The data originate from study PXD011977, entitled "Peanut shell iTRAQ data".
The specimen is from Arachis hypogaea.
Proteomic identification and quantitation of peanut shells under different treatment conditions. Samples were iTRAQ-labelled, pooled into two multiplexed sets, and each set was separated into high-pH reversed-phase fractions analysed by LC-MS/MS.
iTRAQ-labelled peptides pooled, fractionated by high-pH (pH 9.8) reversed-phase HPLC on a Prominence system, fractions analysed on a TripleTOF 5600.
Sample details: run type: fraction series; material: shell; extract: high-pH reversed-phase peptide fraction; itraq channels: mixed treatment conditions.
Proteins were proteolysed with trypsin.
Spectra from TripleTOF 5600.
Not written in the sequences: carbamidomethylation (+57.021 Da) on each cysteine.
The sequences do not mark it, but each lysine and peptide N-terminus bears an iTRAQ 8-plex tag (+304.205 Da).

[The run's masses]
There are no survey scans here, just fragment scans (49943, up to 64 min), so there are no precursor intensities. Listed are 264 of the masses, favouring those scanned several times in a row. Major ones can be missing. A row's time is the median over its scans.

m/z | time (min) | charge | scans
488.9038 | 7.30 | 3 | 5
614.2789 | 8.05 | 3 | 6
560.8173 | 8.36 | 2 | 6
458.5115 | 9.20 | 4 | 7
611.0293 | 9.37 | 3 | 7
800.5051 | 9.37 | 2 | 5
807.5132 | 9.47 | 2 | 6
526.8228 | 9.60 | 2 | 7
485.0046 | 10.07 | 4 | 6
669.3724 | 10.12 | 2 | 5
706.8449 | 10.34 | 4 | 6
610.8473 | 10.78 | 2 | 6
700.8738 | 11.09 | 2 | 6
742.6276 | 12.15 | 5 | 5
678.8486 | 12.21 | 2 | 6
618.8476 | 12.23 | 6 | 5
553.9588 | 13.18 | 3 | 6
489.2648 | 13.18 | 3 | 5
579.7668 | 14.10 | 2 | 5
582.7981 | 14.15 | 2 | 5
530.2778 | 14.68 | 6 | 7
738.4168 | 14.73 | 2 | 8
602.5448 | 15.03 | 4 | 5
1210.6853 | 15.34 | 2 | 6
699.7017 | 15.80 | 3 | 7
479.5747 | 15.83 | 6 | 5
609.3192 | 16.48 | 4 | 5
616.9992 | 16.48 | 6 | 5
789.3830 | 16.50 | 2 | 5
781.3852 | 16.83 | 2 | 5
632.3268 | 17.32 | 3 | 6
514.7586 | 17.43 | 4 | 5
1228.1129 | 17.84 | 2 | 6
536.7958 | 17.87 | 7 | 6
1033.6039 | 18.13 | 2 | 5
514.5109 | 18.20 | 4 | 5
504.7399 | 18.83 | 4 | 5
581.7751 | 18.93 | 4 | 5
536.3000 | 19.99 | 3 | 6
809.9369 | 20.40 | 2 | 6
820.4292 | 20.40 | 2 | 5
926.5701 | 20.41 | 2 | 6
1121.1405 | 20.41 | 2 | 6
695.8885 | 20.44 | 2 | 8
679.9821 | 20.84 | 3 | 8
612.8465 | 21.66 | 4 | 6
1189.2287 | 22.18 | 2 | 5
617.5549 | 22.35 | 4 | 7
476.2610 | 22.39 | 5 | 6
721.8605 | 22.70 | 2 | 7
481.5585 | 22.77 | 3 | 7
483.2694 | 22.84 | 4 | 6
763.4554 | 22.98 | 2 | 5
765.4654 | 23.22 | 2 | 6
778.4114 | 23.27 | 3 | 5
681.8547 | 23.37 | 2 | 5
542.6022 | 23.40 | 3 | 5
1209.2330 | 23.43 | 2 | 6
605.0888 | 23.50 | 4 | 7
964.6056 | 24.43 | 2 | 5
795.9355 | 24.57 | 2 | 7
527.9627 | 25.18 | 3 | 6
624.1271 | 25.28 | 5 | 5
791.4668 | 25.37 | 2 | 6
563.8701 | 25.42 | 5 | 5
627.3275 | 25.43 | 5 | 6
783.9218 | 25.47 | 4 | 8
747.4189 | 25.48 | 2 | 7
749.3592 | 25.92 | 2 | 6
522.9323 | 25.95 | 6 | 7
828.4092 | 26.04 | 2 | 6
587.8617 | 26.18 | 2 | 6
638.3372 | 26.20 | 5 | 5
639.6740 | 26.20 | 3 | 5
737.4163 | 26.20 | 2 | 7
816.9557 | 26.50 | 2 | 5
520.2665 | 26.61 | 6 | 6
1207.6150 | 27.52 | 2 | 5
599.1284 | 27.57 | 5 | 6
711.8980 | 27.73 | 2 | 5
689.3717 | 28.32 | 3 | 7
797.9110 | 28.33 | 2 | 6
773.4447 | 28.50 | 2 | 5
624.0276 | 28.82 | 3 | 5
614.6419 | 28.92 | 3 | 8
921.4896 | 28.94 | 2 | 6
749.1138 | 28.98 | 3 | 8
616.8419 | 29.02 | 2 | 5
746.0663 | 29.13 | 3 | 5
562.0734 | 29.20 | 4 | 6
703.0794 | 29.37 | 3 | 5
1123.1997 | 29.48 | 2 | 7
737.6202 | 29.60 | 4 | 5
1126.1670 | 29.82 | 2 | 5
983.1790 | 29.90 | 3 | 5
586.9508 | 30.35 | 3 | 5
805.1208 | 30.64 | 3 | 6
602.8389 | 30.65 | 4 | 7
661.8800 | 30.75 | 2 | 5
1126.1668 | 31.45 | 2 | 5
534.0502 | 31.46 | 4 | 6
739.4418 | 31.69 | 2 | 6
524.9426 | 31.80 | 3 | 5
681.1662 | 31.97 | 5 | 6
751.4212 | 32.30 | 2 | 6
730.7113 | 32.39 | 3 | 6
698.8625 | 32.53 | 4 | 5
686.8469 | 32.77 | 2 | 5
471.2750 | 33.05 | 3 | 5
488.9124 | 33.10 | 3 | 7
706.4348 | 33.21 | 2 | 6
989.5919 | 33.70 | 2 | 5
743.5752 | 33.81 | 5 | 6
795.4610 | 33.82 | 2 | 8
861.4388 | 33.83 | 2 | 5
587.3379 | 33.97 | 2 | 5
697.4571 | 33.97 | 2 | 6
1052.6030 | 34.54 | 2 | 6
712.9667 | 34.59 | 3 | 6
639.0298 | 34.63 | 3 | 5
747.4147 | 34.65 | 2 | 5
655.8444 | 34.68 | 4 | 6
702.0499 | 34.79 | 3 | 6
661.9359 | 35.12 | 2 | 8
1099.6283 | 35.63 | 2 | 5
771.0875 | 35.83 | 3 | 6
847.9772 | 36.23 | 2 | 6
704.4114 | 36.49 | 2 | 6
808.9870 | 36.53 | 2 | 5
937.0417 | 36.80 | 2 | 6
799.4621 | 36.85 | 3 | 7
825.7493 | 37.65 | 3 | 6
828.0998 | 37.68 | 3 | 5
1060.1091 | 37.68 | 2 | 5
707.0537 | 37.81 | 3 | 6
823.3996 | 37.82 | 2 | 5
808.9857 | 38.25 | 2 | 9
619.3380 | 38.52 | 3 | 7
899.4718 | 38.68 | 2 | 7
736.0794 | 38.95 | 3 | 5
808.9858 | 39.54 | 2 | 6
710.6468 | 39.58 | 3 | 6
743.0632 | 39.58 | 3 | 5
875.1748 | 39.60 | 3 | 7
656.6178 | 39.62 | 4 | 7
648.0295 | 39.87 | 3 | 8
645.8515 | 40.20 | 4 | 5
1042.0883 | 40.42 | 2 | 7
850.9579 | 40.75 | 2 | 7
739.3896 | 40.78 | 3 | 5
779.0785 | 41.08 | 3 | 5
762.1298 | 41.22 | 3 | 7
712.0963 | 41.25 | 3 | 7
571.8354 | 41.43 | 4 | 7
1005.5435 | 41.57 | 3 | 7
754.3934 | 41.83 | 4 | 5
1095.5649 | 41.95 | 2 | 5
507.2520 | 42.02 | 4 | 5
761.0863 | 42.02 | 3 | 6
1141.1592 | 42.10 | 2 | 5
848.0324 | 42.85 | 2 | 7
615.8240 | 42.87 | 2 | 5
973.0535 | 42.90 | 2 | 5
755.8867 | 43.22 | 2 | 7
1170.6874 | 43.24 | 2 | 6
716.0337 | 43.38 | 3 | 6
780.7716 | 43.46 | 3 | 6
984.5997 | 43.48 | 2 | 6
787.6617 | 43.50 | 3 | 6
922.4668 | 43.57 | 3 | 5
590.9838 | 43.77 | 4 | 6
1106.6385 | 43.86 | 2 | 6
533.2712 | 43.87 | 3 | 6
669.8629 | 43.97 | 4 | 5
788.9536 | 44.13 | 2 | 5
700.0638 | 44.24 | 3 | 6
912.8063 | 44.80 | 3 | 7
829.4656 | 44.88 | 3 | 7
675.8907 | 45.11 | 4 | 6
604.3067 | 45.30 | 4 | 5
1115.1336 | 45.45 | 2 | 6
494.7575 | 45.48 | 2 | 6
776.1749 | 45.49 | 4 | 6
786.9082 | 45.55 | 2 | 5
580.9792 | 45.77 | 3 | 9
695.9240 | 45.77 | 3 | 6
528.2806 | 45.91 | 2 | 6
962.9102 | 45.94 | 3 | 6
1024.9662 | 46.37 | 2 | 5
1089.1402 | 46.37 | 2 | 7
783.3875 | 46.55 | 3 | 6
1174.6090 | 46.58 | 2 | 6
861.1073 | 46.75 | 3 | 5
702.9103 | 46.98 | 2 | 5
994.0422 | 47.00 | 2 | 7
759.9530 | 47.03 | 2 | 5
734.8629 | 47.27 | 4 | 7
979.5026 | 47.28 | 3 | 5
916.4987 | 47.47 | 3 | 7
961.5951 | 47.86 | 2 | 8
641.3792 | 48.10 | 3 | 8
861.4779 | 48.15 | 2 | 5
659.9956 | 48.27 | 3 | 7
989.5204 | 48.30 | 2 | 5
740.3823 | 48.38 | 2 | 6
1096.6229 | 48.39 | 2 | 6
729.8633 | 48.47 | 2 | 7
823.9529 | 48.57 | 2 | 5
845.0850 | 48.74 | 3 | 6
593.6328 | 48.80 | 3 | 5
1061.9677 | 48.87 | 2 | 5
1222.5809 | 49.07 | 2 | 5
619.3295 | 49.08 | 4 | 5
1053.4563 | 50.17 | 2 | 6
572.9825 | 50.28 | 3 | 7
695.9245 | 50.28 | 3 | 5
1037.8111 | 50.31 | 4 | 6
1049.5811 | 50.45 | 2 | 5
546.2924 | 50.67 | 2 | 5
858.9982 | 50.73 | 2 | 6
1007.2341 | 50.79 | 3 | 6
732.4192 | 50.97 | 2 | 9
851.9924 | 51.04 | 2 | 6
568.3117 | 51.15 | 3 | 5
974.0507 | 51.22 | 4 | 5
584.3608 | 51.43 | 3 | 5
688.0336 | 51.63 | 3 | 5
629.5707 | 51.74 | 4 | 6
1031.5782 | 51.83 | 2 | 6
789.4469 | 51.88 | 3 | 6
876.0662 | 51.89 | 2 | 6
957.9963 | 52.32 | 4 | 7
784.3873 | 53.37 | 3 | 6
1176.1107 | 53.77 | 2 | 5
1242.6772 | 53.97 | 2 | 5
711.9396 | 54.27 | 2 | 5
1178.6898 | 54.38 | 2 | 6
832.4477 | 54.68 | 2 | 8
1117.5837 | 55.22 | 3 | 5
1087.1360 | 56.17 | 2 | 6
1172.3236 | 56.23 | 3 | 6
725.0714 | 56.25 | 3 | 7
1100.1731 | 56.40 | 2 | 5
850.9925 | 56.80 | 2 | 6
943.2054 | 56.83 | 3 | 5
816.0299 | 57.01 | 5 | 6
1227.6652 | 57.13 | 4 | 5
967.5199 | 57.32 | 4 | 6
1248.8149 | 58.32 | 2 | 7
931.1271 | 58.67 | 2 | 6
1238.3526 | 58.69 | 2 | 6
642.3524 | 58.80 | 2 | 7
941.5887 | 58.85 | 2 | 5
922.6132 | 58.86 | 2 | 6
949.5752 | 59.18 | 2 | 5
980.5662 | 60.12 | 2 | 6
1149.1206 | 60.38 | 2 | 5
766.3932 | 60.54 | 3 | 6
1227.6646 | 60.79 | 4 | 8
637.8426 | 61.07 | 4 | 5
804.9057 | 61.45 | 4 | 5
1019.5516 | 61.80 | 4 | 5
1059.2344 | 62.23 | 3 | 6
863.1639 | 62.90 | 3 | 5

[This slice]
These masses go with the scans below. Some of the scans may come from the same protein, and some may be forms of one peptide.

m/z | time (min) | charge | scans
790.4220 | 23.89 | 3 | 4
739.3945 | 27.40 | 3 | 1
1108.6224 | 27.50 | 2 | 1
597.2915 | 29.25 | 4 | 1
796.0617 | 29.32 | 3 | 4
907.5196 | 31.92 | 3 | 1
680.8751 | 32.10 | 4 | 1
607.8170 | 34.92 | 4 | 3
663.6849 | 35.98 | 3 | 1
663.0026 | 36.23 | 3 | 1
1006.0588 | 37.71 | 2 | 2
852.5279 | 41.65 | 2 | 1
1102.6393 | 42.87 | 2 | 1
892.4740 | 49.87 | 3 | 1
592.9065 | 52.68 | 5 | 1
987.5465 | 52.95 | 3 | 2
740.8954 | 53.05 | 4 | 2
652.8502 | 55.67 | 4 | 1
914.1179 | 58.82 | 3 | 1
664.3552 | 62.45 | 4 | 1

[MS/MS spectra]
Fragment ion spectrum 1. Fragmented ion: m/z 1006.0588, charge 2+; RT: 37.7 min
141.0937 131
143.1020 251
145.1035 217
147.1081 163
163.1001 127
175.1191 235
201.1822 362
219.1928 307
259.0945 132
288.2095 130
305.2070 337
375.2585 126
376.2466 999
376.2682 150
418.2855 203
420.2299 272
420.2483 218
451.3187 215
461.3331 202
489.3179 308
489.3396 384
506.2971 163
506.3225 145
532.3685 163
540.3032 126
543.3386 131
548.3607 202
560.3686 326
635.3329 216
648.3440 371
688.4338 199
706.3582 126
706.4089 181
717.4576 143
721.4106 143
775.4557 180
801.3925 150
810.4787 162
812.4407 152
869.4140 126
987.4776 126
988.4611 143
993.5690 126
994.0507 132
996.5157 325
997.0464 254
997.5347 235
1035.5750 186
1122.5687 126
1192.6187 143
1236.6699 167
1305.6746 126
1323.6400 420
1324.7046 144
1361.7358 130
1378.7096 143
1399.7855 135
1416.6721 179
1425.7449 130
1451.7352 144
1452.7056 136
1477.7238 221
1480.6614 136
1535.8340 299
Likeliest peptide: AIAQSNSSEIAEALFR
Reliability: almost certain
Source protein: Zinc finger ZPR1-type domain-containing protein (Ahy_A04g020243, A0A445DHB3)
Peak annotations: 175.1191: y1; 376.2466: b1; 461.3331: a2; 489.3396: b2; 532.3685: a3; 560.3686: b3; 688.4338: b4; 775.4557: b5; 997.0464: prec-H2O^2; 997.5347: prec-NH3^2; 1122.5687: y10; 1192.6187: b9; 1305.6746: b10; 1323.6400: y12; 1451.7352: y13

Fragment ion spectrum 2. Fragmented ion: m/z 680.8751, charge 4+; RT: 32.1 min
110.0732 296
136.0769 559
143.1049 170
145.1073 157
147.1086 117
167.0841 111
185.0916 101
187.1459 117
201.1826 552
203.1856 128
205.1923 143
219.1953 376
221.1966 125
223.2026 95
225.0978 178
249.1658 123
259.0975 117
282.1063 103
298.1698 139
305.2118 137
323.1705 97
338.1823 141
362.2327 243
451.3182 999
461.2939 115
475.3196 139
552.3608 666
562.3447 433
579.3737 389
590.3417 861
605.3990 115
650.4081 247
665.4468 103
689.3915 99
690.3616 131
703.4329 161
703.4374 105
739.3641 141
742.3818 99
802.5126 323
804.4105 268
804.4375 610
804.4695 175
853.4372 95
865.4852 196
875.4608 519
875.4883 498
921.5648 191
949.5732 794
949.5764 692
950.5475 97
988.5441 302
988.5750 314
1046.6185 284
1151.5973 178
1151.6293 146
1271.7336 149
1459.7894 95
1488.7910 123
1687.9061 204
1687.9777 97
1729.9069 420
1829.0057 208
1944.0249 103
Likeliest peptide: GLDVDALYISHIQVNQAQK
Reliability: almost certain
Source protein: 60S ribosomal protein L17 (Ahy_B03g066583, A0A445A4B5)
Peak annotations: 110.0732: Imm-H; 136.0769: Imm-Y; 305.2118: whole tag; 338.1823: ISH internal; 362.2327: b1; 451.3182: y1; 475.3196: b2; 562.3447: a3; 579.3737: y2; 590.3417: b3; 650.4081: y3; 804.4375: b5; 865.4852: b13^2; 875.4883: b6; 950.5475: y14-NH3^2; 988.5750: b7; 1151.6293: b8; 1488.7910: b11; 1829.0057: b14
Likely co-fragmented peptide: RLEVFPPQSTLDPSIYGDQTSTITK (5+, m/z 681.17): 552.3608: y2; 665.4468: y3; 703.4374: b3; 949.5732: b5; 1271.7336: b8

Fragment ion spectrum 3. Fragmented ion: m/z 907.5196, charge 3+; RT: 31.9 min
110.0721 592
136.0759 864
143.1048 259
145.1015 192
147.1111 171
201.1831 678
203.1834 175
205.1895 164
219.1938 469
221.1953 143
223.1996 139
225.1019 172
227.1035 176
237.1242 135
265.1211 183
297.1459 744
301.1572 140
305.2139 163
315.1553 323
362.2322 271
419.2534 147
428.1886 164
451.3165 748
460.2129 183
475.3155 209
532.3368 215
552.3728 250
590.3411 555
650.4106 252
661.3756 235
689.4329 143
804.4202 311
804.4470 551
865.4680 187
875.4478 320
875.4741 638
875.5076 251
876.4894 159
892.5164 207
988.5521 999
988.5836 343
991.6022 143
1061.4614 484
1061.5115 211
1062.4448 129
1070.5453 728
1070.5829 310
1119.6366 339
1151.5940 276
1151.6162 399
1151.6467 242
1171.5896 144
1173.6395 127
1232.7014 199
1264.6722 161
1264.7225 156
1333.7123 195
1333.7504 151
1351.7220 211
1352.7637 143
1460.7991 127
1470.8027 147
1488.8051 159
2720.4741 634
The same neutral mass as scan 2, at another charge and at about the same time. The peaks in common include that scan's b3, b5, b6, b8, b11, b13^2, y1 and y3.
Likeliest peptide: GLDVDALYISHIQVNQAQK
Reliability: almost certain
Source protein: 60S ribosomal protein L17 (Ahy_B03g066583, A0A445A4B5)
Peak annotations: 110.0721: Imm-H; 136.0759: Imm-Y; 305.2139: whole tag; 362.2322: b1; 451.3165: y1; 475.3155: b2; 590.3411: b3; 650.4106: y3; 804.4470: b5; 865.4680: b13^2; 875.4741: b6; 892.5164: y5; 988.5521: b7; 1119.6366: y7; 1151.6162: b8; 1232.7014: y8; 1264.7225: b9; 1333.7123: b10-H2O; 1351.7220: b10; 1352.7637: y9-NH3; 1460.7991: a11; 1470.8027: b11-H2O; 1488.8051: b11

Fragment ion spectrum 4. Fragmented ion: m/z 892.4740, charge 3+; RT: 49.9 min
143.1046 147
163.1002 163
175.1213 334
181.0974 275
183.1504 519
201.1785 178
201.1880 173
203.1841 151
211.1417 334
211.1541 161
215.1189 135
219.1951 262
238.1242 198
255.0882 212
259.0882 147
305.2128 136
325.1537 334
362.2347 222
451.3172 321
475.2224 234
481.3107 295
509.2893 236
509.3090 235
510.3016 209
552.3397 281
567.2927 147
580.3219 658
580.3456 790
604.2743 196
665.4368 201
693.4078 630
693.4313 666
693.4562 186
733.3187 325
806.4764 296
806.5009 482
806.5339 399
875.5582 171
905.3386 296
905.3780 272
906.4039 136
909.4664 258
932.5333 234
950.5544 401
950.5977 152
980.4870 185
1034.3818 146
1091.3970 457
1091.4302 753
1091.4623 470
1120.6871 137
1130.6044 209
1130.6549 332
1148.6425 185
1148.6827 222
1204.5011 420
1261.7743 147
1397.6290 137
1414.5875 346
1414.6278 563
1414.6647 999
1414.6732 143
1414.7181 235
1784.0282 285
Likeliest peptide: GFAILSGPTIPIIGEGDEEANDR
Reliability: almost certain
Source protein: Probable glutamyl endopeptidase, chloroplastic (Ahy_A06g027117, A0A445CMP0)
Peak annotations: 175.1213: y1; 305.2128: whole tag; 362.2347: b1; 475.2224: y4; 481.3107: a2; 509.3090: b2; 552.3397: a3; 580.3456: b3; 604.2743: y5; 693.4313: b4; 733.3187: y6; 806.5009: b5; 932.5333: b7-H2O; 950.5544: b7; 1034.3818: y9; 1091.4302: y10; 1130.6549: b9-H2O; 1148.6425: b9; 1204.5011: y11; 1397.6290: y13-NH3; 1414.6278: y13

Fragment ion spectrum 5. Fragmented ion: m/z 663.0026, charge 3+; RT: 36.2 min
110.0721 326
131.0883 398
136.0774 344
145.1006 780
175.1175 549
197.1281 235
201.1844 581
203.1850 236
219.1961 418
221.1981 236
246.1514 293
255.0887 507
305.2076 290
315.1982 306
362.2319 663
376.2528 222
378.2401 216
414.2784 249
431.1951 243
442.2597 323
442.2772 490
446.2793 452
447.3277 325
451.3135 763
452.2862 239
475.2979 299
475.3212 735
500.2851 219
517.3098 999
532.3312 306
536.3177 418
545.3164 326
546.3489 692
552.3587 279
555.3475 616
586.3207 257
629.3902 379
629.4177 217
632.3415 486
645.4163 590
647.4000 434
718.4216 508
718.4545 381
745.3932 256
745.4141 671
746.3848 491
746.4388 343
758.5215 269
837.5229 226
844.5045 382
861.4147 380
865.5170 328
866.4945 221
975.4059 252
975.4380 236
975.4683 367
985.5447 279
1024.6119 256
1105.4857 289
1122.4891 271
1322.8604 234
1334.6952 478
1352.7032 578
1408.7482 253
Likeliest peptide: GLATAFFNDNN(deam)ASLAR
Reliability: highly likely
Source protein: RNA helicase (Ahy_A04g021429, A0A445DKD8)
Peak annotations: 175.1175: y1; 246.1514: y2; 362.2319: b1; 446.2793: y4; 447.3277: a2; 475.3212: b2; 500.2851: y5-NH3; 517.3098: y5; 546.3489: b3; 629.3902: b4-H2O; 632.3415: y6; 647.4000: b4; 746.3848: y7; 861.4147: y8; 865.5170: b6; 975.4380: y9; 1105.4857: y10-NH3

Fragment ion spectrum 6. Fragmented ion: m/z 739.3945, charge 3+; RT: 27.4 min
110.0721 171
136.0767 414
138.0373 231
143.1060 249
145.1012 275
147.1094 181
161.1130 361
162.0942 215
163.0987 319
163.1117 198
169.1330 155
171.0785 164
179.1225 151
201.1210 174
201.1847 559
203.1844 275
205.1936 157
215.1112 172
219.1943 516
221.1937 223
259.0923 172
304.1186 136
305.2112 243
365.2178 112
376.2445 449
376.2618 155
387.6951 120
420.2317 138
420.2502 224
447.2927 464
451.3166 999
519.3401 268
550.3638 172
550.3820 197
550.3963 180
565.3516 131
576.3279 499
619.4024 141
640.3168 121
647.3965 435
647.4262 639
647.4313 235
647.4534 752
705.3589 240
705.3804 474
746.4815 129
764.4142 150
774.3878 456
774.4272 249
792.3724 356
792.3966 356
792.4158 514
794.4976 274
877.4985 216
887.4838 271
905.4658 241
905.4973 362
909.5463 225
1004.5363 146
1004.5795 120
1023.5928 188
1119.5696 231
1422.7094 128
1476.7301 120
Likeliest peptide: AAEESIVDSTDFPVK
Reliability: almost certain
Source protein: spermidine synthase (Ahy_B05g078290, A0A444Z6Q9)
Peak annotations: 305.2112: whole tag; 376.2445: b1; 447.2927: b2; 451.3166: y1; 550.3820: y2; 576.3279: b3; 647.4313: y3; 705.3804: b4; 774.3878: b5-H2O; 792.3966: b5; 794.4976: y4; 887.4838: b6-H2O; 905.4973: b6; 909.5463: y5; 1119.5696: b8; 1422.7094: b11

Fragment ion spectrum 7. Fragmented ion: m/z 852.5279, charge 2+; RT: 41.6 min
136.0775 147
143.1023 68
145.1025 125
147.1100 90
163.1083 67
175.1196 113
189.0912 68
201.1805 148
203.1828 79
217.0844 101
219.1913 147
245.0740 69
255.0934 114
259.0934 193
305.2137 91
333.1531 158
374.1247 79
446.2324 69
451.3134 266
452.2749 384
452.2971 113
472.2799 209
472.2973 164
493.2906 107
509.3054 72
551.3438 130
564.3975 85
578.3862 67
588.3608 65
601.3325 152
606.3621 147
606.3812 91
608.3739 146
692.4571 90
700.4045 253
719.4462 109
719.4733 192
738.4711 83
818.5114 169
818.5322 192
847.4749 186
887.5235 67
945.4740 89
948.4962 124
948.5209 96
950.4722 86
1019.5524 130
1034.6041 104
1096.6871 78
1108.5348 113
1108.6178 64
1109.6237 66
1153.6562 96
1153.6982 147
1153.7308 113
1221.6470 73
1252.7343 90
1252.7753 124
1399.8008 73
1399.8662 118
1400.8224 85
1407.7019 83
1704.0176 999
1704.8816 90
Likeliest peptide: FVGPITPTVLSLR
Reliability: highly likely
Source protein: Terpene cyclase/mutase family member (Ahy_B10g102393, A0A444X1S1)
Peak annotations: 175.1196: y1; 305.2137: whole tag; 452.2749: b1; 551.3438: b2; 608.3739: b3; 818.5114: b5; 1096.6871: y10; 1153.6982: y11; 1252.7753: y12

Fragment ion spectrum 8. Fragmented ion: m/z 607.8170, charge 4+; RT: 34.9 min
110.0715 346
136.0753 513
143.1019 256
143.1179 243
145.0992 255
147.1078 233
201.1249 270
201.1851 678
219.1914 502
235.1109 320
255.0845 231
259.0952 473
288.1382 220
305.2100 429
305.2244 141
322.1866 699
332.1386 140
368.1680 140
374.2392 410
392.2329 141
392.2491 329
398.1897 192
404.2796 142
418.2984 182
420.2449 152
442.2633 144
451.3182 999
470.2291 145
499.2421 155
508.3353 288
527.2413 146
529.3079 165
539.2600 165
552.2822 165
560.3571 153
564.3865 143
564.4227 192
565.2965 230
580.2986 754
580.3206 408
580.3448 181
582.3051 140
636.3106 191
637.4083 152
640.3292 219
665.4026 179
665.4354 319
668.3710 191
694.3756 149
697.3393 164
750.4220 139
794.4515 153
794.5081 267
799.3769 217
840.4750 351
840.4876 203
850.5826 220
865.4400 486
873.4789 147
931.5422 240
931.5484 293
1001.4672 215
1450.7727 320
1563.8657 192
Likeliest peptide: SMGLGDLDFSAVHETLK
Reliability: almost certain
Source protein: Glyoxylate/succinic semialdehyde reductase (Ahy_A02g009788, A0A445EID0)
Peak annotations: 110.0715: Imm-H; 305.2100: whole tag; 392.2491: b1; 451.3182: y1; 580.2986: b3; 668.3710: y9^2; 750.4220: b5; 794.5081: y4; 865.4400: b6; 931.5484: y5; 1450.7727: y10; 1563.8657: y11

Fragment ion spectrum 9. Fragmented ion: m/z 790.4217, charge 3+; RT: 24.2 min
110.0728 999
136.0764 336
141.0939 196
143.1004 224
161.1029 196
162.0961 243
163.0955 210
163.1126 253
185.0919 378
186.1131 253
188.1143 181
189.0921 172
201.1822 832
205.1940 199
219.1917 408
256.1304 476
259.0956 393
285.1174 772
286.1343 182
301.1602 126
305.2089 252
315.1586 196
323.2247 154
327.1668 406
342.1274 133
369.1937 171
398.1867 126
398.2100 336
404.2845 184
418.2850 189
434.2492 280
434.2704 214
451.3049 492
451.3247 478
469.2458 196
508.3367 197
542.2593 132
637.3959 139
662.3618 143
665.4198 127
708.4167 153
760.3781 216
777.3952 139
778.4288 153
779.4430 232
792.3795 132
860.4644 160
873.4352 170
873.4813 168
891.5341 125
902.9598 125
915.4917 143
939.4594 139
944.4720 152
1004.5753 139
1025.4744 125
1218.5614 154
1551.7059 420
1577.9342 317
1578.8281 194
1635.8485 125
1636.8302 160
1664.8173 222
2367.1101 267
Likeliest peptide: SLEGSLLNGSAAADAAEGK
Reliability: highly likely
Source protein: YTH domain-containing family protein (Ahy_B06g084284, A0A444YRH9)
Peak annotations: 305.2089: whole tag; 451.3247: y1; 508.3367: y2; 708.4167: y4; 778.4288: b5; 779.4430: y5; 873.4813: b6-H2O; 1004.5753: b7

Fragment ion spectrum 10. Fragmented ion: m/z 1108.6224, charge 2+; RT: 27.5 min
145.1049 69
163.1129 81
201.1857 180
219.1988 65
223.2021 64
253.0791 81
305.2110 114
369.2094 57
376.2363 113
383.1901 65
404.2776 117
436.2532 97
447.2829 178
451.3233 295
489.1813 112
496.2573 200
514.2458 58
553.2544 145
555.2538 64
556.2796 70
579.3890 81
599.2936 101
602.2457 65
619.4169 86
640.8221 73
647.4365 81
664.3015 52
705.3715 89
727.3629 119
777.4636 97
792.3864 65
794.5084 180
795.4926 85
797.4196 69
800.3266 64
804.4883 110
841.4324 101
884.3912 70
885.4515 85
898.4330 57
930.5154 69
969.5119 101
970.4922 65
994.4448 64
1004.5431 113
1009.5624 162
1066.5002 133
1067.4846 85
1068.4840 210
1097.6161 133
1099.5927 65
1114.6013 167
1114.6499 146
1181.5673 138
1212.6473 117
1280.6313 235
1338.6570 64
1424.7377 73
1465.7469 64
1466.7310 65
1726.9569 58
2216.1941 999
The same neutral mass as scan 6, in a different charge state and at about the same time. Shared peaks include scan 6's b2, b4, y1, y3 and y4.
Likeliest peptide: AAEESIVDSTDFPVK
Reliability: almost certain
Source protein: spermidine synthase (Ahy_B05g078290, A0A444Z6Q9)
Peak annotations: 305.2110: whole tag; 447.2829: b2; 451.3233: y1; 647.4365: y3; 705.3715: b4; 794.5084: y4; 885.4515: y13^2; 1004.5431: b7; 1097.6161: y7; 1099.5927: prec-H2O^2; 1212.6473: y8; 2216.1941: prec

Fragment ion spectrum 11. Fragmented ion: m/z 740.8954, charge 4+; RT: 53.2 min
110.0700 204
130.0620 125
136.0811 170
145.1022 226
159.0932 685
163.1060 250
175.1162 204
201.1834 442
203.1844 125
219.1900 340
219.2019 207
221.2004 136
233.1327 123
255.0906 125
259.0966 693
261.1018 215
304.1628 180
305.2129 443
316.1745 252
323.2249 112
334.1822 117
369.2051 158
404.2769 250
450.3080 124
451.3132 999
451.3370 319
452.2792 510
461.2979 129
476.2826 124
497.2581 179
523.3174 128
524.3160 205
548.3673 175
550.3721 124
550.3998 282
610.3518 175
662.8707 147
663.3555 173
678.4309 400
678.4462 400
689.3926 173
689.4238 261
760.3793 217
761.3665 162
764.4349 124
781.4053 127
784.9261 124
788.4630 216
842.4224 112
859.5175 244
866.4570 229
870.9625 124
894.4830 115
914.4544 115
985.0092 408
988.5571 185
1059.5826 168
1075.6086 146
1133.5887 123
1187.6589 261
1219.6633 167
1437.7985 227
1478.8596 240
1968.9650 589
Likeliest peptide: VGLDVAEAQHLMDGLDWQGAVK
Reliability: almost certain
Source protein: Dienelactone hydrolase domain-containing protein (Ahy_B03g067178, A0A445A5Z7)
Peak annotations: 110.0700: Imm-H; 159.0932: Imm-W; 305.2129: whole tag; 404.2769: b1; 451.3132: y1; 461.2979: b2; 662.8707: b10^2; 678.4462: y4; 689.4238: b4; 784.9261: b12^2; 842.4224: b13^2; 859.5175: b6; 870.9625: b14^2; 985.0092: b16^2; 988.5571: b7; 1059.5826: b8; 1187.6589: b9; 1437.7985: b11; 1968.9650: b16

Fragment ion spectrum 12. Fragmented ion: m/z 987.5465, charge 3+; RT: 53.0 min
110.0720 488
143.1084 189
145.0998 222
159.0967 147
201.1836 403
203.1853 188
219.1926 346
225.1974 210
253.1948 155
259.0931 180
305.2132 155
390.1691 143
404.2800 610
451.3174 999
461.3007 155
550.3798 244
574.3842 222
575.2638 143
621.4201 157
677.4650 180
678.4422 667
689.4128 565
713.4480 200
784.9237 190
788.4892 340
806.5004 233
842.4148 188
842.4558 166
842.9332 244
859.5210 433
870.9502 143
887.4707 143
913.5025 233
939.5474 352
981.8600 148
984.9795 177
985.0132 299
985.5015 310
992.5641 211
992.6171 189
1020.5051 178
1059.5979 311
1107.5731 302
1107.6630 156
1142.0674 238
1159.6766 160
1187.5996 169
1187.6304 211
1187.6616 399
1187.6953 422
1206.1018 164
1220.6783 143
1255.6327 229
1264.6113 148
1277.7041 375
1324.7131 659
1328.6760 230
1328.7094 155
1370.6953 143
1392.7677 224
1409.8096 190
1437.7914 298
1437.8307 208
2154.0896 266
The same neutral mass as scan 11, at another charge and at about the same time. Shared peaks include scan 11's b8, b9, b11, b12^2, b14^2, b16^2, y1 and y4.
Likeliest peptide: VGLDVAEAQHLMDGLDWQGAVK
Reliability: almost certain
Source protein: Dienelactone hydrolase domain-containing protein (Ahy_B03g067178, A0A445A5Z7)
Peak annotations: 110.0720: Imm-H; 305.2132: whole tag; 404.2800: b1; 451.3174: y1; 461.3007: b2; 550.3798: y2; 574.3842: b3; 621.4201: y3; 678.4422: y4; 689.4128: b4; 784.9237: b12^2; 788.4892: b5; 806.5004: y5; 859.5210: b6; 870.9502: b14^2; 887.4707: y13^2; 981.8600: prec-NH3^3; 985.0132: b16^2; 992.5641: y6; 1059.5979: b8; 1142.0674: b18^2; 1187.6616: b9; 1206.1018: b20^2; 1220.6783: y8; 1255.6327: b21^2; 1277.7041: y9; 1324.7131: b10; 1409.8096: a11; 1437.7914: b11

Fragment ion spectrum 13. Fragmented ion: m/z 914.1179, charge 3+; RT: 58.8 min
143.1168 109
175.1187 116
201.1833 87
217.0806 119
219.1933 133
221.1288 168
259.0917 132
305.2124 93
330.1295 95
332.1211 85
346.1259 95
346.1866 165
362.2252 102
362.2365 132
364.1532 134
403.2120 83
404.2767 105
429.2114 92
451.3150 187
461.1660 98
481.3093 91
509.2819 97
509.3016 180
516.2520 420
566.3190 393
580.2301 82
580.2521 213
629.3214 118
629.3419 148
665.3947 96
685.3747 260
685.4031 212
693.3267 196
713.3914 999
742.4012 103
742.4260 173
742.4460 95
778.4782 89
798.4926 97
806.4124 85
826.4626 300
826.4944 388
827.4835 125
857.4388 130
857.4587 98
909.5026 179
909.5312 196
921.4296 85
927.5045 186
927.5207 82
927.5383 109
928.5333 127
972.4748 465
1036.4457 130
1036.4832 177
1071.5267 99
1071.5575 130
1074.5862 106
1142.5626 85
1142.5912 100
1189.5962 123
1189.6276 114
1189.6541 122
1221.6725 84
Likeliest peptide: GFGFITFDSEEAVDDLLSM(ox)GNR
Reliability: almost certain
Source protein: RRM domain-containing protein (Ahy_B05g074493, A0A444YZ31)
Peak annotations: 175.1187: y1; 305.2124: whole tag; 330.1295: EEA internal; 346.1259: SEE internal; 346.1866: y3; 362.2365: b1; 481.3093: a2; 509.3016: b2; 516.2520: y5-CH4SO; 566.3190: b3; 580.2521: y5; 693.3267: y6; 713.3914: b4; 806.4124: y7; 826.4626: b5; 909.5026: b6-H2O; 921.4296: y8; 927.5207: b6; 972.4748: y9-CH4SO; 1036.4832: y9; 1074.5862: b7; 1189.6276: b8

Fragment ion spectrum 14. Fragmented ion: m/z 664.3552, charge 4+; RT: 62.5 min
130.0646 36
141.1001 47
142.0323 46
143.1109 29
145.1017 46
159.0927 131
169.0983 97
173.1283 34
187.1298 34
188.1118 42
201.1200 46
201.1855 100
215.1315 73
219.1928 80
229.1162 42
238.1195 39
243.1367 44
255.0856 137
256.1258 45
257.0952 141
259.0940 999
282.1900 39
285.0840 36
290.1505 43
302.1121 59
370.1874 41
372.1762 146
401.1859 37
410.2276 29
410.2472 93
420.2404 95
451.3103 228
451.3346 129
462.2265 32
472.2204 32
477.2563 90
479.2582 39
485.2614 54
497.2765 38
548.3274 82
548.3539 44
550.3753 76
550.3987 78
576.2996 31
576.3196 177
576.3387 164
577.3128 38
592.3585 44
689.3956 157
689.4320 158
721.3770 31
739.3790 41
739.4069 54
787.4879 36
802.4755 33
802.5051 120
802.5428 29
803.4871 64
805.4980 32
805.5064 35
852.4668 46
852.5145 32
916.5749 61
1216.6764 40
Likeliest peptide: not identified

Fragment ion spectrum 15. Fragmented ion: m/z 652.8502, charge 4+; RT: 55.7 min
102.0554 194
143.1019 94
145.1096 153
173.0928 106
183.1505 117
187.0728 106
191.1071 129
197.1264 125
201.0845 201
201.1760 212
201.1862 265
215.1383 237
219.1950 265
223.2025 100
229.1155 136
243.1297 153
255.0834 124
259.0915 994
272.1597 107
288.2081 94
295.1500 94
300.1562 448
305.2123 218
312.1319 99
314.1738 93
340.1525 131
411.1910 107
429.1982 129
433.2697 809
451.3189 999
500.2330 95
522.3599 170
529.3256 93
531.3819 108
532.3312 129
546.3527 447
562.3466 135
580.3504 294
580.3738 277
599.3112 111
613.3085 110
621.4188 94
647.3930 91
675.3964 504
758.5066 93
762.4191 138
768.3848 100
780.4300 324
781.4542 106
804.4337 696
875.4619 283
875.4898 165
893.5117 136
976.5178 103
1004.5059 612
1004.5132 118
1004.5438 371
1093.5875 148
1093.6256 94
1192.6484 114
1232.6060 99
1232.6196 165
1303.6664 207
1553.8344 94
Likeliest peptide: QLEEAEIDAIVAEIEAEK
Reliability: almost certain
Source protein: Proteasome subunit alpha type (Ahy_A01g003955, A0A445EUM0)
Peak annotations: 102.0554: Imm-E; 173.0928: EA-CO internal; 201.0845: EA internal; 229.1155: ID internal; 259.0915: EE internal; 305.2123: whole tag; 429.1982: AEID internal; 433.2697: b1; 451.3189: y1; 529.3256: b2-NH3; 546.3527: b2; 562.3466: y2-H2O; 580.3504: y2; 647.3930: a3; 675.3964: b3; 762.4191: y4-H2O; 780.4300: y4; 804.4337: b4; 875.4898: b5; 893.5117: y5; 976.5178: a6; 1004.5132: b6; 1004.5438: y6-H2O; 1093.5875: y7; 1192.6484: y8; 1232.6196: b8; 1303.6664: b9

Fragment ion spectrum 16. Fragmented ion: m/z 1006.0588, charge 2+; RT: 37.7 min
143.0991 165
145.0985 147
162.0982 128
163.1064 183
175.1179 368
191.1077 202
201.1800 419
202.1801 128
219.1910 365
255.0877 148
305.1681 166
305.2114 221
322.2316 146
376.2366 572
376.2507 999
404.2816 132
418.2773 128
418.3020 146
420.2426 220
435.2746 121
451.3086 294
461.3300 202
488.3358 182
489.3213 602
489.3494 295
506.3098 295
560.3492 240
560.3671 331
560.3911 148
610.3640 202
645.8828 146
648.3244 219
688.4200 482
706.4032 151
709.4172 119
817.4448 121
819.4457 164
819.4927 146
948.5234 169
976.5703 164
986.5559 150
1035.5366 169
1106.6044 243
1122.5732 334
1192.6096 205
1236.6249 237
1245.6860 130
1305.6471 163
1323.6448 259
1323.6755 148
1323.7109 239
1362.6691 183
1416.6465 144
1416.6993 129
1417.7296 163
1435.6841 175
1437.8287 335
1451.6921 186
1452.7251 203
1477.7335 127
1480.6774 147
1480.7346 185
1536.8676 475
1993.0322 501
Same precursor as scan 1 and at about the same time. Shared peaks include that scan's b1, b3, b4, b9, y1, y10 and y12.
Likeliest peptide: AIAQSNSSEIAEALFR
Reliability: almost certain
Source protein: Zinc finger ZPR1-type domain-containing protein (Ahy_A04g020243, A0A445DHB3)
Peak annotations: 175.1179: y1; 305.2114: whole tag; 376.2507: b1; 435.2746: y3; 461.3300: a2; 506.3098: y4; 560.3671: b3; 688.4200: b4; 948.5234: y8; 1035.5366: y9; 1122.5732: y10; 1192.6096: b9; 1236.6249: y11; 1305.6471: y12-H2O; 1323.6448: y12; 1451.6921: y13

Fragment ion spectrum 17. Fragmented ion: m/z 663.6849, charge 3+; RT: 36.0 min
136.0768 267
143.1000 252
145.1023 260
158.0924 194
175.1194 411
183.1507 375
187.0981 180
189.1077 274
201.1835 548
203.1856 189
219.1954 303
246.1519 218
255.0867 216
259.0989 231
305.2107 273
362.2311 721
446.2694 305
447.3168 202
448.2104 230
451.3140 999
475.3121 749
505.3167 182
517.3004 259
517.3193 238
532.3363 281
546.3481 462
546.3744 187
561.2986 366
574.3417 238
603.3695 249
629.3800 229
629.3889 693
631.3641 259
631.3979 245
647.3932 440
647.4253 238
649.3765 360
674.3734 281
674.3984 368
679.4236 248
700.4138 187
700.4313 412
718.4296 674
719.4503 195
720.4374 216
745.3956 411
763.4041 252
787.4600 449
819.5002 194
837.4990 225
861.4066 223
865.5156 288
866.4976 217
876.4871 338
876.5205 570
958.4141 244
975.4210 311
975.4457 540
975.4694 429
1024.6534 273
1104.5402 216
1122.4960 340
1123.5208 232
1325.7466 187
Likeliest peptide: GLATAFFN(deam)DNNASLAR via the M+2 peak
Reliability: about even
Next best: GLATAFFNDNN(deam)ASLAR via the M+2 peak (less likely); GLATAFFNDN(deam)NASLAR via the M+2 peak (less likely)
Source protein: RNA helicase (Ahy_A04g021429, A0A445DKD8)
Peak annotations (top candidate): 158.0924: y1-NH3; 175.1194: y1; 246.1519: y2; 305.2107: whole tag; 362.2311: b1; 446.2694: y4; 447.3168: a2; 475.3121: b2; 517.3004: y5; 546.3481: b3; 629.3889: b4-H2O; 631.3641: y6; 647.3932: b4; 700.4313: b5-H2O; 718.4296: b5; 745.3956: y7; 837.4990: a6; 865.5156: b6; 958.4141: y9-NH3; 975.4457: y9; 1122.4960: y10

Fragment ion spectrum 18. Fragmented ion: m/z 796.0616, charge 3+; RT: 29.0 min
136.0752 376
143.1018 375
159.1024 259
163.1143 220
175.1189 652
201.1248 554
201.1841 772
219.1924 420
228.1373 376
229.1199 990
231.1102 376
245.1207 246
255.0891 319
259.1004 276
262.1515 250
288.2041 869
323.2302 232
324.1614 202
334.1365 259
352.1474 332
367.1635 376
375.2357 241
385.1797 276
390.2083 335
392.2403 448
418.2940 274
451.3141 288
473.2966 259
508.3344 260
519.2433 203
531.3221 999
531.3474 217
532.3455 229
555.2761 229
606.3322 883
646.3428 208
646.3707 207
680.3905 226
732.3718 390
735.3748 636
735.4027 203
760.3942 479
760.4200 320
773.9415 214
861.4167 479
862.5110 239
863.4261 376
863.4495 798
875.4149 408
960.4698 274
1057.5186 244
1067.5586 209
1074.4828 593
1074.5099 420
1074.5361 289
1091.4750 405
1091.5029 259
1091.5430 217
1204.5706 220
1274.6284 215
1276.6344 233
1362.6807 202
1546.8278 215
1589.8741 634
Likeliest peptide: SVDEQFTALDTN(deam)NDGVLSR
Reliability: highly likely
Source protein: EF-hand domain-containing protein (Ahy_A01g003983, A0A445EUE7)
Peak annotations: 175.1189: y1; 245.1207: y2-NH3; 262.1515: y2; 375.2357: y3; 392.2403: b1; 473.2966: b2-H2O; 531.3221: y5; 606.3322: b3; 646.3428: y6; 735.3748: b4; 760.3942: y7; 863.4495: b5; 875.4149: y8; 1074.4828: y10-NH3; 1091.5029: y10; 1204.5706: y11

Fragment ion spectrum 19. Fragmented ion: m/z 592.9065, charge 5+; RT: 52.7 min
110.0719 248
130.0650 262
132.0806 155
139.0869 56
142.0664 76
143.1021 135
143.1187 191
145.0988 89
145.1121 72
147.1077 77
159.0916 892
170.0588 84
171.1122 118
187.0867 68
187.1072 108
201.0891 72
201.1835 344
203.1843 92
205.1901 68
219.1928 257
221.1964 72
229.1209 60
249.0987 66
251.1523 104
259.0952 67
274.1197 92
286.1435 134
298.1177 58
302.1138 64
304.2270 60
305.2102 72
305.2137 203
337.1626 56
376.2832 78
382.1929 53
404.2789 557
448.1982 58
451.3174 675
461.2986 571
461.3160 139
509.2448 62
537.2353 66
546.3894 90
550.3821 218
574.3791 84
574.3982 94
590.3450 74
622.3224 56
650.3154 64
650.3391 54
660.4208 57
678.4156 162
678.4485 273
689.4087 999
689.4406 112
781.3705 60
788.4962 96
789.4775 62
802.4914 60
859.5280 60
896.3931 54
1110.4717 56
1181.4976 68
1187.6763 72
The same neutral mass as scan 11, at another charge and at about the same time. The peaks in common include scan 11's b1, b2, b4, b6, b9, y1 and y4.
Likeliest peptide: VGLDVAEAQHLMDGLDWQGAVK
Reliability: highly likely
Source protein: Dienelactone hydrolase domain-containing protein (Ahy_B03g067178, A0A445A5Z7)
Peak annotations: 110.0719: Imm-H; 143.1187: GL-CO internal; 159.0916: Imm-W; 171.1122: GL internal; 274.1197: DW-CO internal; 302.1138: DW internal; 305.2102: whole tag; 337.1626: AQH internal; 376.2832: a1; 404.2789: b1; 451.3174: y1; 461.2986: b2; 546.3894: a3; 550.3821: y2; 574.3791: b3; 678.4485: y4; 689.4087: b4; 788.4962: b5; 789.4775: y5-NH3; 859.5280: b6; 1187.6763: b9

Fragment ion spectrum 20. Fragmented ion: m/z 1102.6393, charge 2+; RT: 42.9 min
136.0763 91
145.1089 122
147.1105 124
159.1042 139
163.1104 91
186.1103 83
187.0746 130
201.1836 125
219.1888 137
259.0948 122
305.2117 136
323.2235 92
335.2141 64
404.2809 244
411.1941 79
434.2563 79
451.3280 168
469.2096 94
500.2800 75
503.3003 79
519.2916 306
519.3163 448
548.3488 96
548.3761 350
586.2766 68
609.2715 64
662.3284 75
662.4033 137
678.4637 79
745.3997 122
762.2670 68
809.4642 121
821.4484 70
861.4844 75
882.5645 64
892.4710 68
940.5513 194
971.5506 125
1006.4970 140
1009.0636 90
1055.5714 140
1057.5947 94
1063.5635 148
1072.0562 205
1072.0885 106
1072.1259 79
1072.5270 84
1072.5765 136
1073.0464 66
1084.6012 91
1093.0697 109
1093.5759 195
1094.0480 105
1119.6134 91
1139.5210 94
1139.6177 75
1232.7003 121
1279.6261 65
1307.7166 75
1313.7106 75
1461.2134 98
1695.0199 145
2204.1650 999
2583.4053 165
Likeliest peptide: VDPEFNLIYFNPK
Reliability: almost certain
Source protein: RRM domain-containing protein (Ahy_B05g074493, A0A444YZ31)
Peak annotations: 136.0763: Imm-Y; 305.2117: whole tag; 404.2809: b1; 519.3163: b2; 548.3761: y2; 662.4033: y3; 745.3997: b4; 892.4710: b5; 1006.4970: b6; 1119.6134: b7; 1232.7003: b8

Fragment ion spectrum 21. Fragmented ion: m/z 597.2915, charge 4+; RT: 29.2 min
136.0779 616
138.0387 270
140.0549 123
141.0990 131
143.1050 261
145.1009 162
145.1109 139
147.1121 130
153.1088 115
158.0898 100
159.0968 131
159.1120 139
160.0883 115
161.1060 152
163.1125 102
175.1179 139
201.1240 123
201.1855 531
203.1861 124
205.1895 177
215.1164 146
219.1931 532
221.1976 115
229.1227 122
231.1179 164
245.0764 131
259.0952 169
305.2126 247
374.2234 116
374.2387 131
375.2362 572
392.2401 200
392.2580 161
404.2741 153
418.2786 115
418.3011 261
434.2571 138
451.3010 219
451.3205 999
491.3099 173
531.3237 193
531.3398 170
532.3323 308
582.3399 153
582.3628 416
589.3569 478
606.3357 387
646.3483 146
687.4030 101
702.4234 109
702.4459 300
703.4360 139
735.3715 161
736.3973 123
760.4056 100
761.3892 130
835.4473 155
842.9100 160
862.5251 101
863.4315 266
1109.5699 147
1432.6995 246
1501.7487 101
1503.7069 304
Likeliest peptide: SVDEQFTALDTNN(deam)DGVLSR
Reliability: about even
Next best: SVDEQFTALDTNNDGVLSR via the M+1 peak (less likely); SVDEQFTALDTN(deam)NDGVLSR (less likely)
Source protein: EF-hand domain-containing protein (Ahy_A01g003983, A0A445EUE7)
Peak annotations (top candidate): 158.0898: y1-NH3; 175.1179: y1; 305.2126: whole tag; 375.2362: y3; 392.2401: b1; 491.3099: b2; 531.3237: y5; 606.3357: b3; 646.3483: y6; 735.3715: b4; 761.3892: y7; 863.4315: b5

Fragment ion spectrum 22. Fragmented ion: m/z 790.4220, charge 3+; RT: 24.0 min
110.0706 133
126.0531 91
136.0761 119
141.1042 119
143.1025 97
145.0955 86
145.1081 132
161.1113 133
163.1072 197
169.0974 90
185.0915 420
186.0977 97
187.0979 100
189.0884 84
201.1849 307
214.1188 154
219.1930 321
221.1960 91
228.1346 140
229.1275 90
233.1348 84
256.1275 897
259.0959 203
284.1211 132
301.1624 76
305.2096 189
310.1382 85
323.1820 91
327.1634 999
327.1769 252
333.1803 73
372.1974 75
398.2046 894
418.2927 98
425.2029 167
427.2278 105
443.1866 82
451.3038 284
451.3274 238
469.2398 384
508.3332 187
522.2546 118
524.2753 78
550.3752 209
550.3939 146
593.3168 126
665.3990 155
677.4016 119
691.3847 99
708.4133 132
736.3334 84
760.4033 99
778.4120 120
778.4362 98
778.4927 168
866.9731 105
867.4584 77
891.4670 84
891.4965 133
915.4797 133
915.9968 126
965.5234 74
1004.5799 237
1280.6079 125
Same precursor as scan 9 and at about the same time. The peaks in common include scan 9's b5, b7, y2 and y4.
Likeliest peptide: SLEGSLLNGSAAADAAEGK
Reliability: highly likely
Source protein: YTH domain-containing family protein (Ahy_B06g084284, A0A444YRH9)
Peak annotations: 305.2096: whole tag; 508.3332: y2; 691.3847: b4; 708.4133: y4; 760.4033: b5-H2O; 778.4120: b5; 891.4965: b6; 1004.5799: b7

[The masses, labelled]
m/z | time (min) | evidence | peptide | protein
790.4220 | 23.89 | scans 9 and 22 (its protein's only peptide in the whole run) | SLEGSLLNGSAAADAAEGK | YTH domain-containing family protein (A0A444YRH9) (rests on one peptide)
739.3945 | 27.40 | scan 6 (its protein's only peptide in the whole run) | AAEESIVDSTDFPVK | spermidine synthase (A0A444Z6Q9) (rests on one peptide)
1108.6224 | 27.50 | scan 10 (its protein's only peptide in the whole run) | AAEESIVDSTDFPVK | spermidine synthase (A0A444Z6Q9) (rests on one peptide)
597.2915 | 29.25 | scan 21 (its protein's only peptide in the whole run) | SVDEQFTALDTNN(deam)DGVLSR (modification uncertain) | EF-hand domain-containing protein (A0A445EUE7) (rests on one peptide)
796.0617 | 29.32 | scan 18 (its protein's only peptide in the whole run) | SVDEQFTALDTN(deam)NDGVLSR | EF-hand domain-containing protein (A0A445EUE7) (rests on one peptide)
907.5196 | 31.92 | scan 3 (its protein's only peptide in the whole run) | GLDVDALYISHIQVNQAQK | 60S ribosomal protein L17 (A0A445A4B5) (rests on one peptide)
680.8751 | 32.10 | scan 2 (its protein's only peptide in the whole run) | GLDVDALYISHIQVNQAQK | 60S ribosomal protein L17 (A0A445A4B5) (rests on one peptide)
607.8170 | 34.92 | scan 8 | SMGLGDLDFSAVHETLK | Glyoxylate/succinic semialdehyde reductase (A0A445EID0)
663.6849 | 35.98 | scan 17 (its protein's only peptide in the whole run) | GLATAFFN(deam)DNNASLAR via the M+2 peak (uncertain) | RNA helicase (A0A445DKD8) (rests on one peptide)
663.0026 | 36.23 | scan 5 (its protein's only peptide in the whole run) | GLATAFFNDNN(deam)ASLAR | RNA helicase (A0A445DKD8) (rests on one peptide)
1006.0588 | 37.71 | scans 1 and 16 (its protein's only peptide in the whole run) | AIAQSNSSEIAEALFR | Zinc finger ZPR1-type domain-containing protein (A0A445DHB3) (rests on one peptide)
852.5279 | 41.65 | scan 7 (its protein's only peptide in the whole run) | FVGPITPTVLSLR | Terpene cyclase/mutase family member (A0A444X1S1) (rests on one peptide)
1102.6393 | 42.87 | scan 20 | VDPEFNLIYFNPK | RRM domain-containing protein (A0A444YZ31)
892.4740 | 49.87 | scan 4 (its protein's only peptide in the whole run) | GFAILSGPTIPIIGEGDEEANDR | Probable glutamyl endopeptidase, chloroplastic (A0A445CMP0) (rests on one peptide)
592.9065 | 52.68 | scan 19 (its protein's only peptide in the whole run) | VGLDVAEAQHLMDGLDWQGAVK | Dienelactone hydrolase domain-containing protein (A0A445A5Z7) (rests on one peptide)
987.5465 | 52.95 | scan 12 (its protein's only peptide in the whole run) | VGLDVAEAQHLMDGLDWQGAVK | Dienelactone hydrolase domain-containing protein (A0A445A5Z7) (rests on one peptide)
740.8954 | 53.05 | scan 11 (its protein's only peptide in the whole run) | VGLDVAEAQHLMDGLDWQGAVK | Dienelactone hydrolase domain-containing protein (A0A445A5Z7) (rests on one peptide)
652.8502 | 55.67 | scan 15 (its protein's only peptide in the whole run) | QLEEAEIDAIVAEIEAEK | Proteasome subunit alpha type (A0A445EUM0) (rests on one peptide)
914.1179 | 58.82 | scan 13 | GFGFITFDSEEAVDDLLSM(ox)GNR | RRM domain-containing protein (A0A444YZ31)
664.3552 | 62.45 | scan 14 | unlabelled | -

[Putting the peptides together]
- Scans 13 and 20: 2 peptides of RRM domain-containing protein (Ahy_B05g074493, A0A444YZ31). These scans cover residues 947-959 and 2504-2525 of its 2881 residues.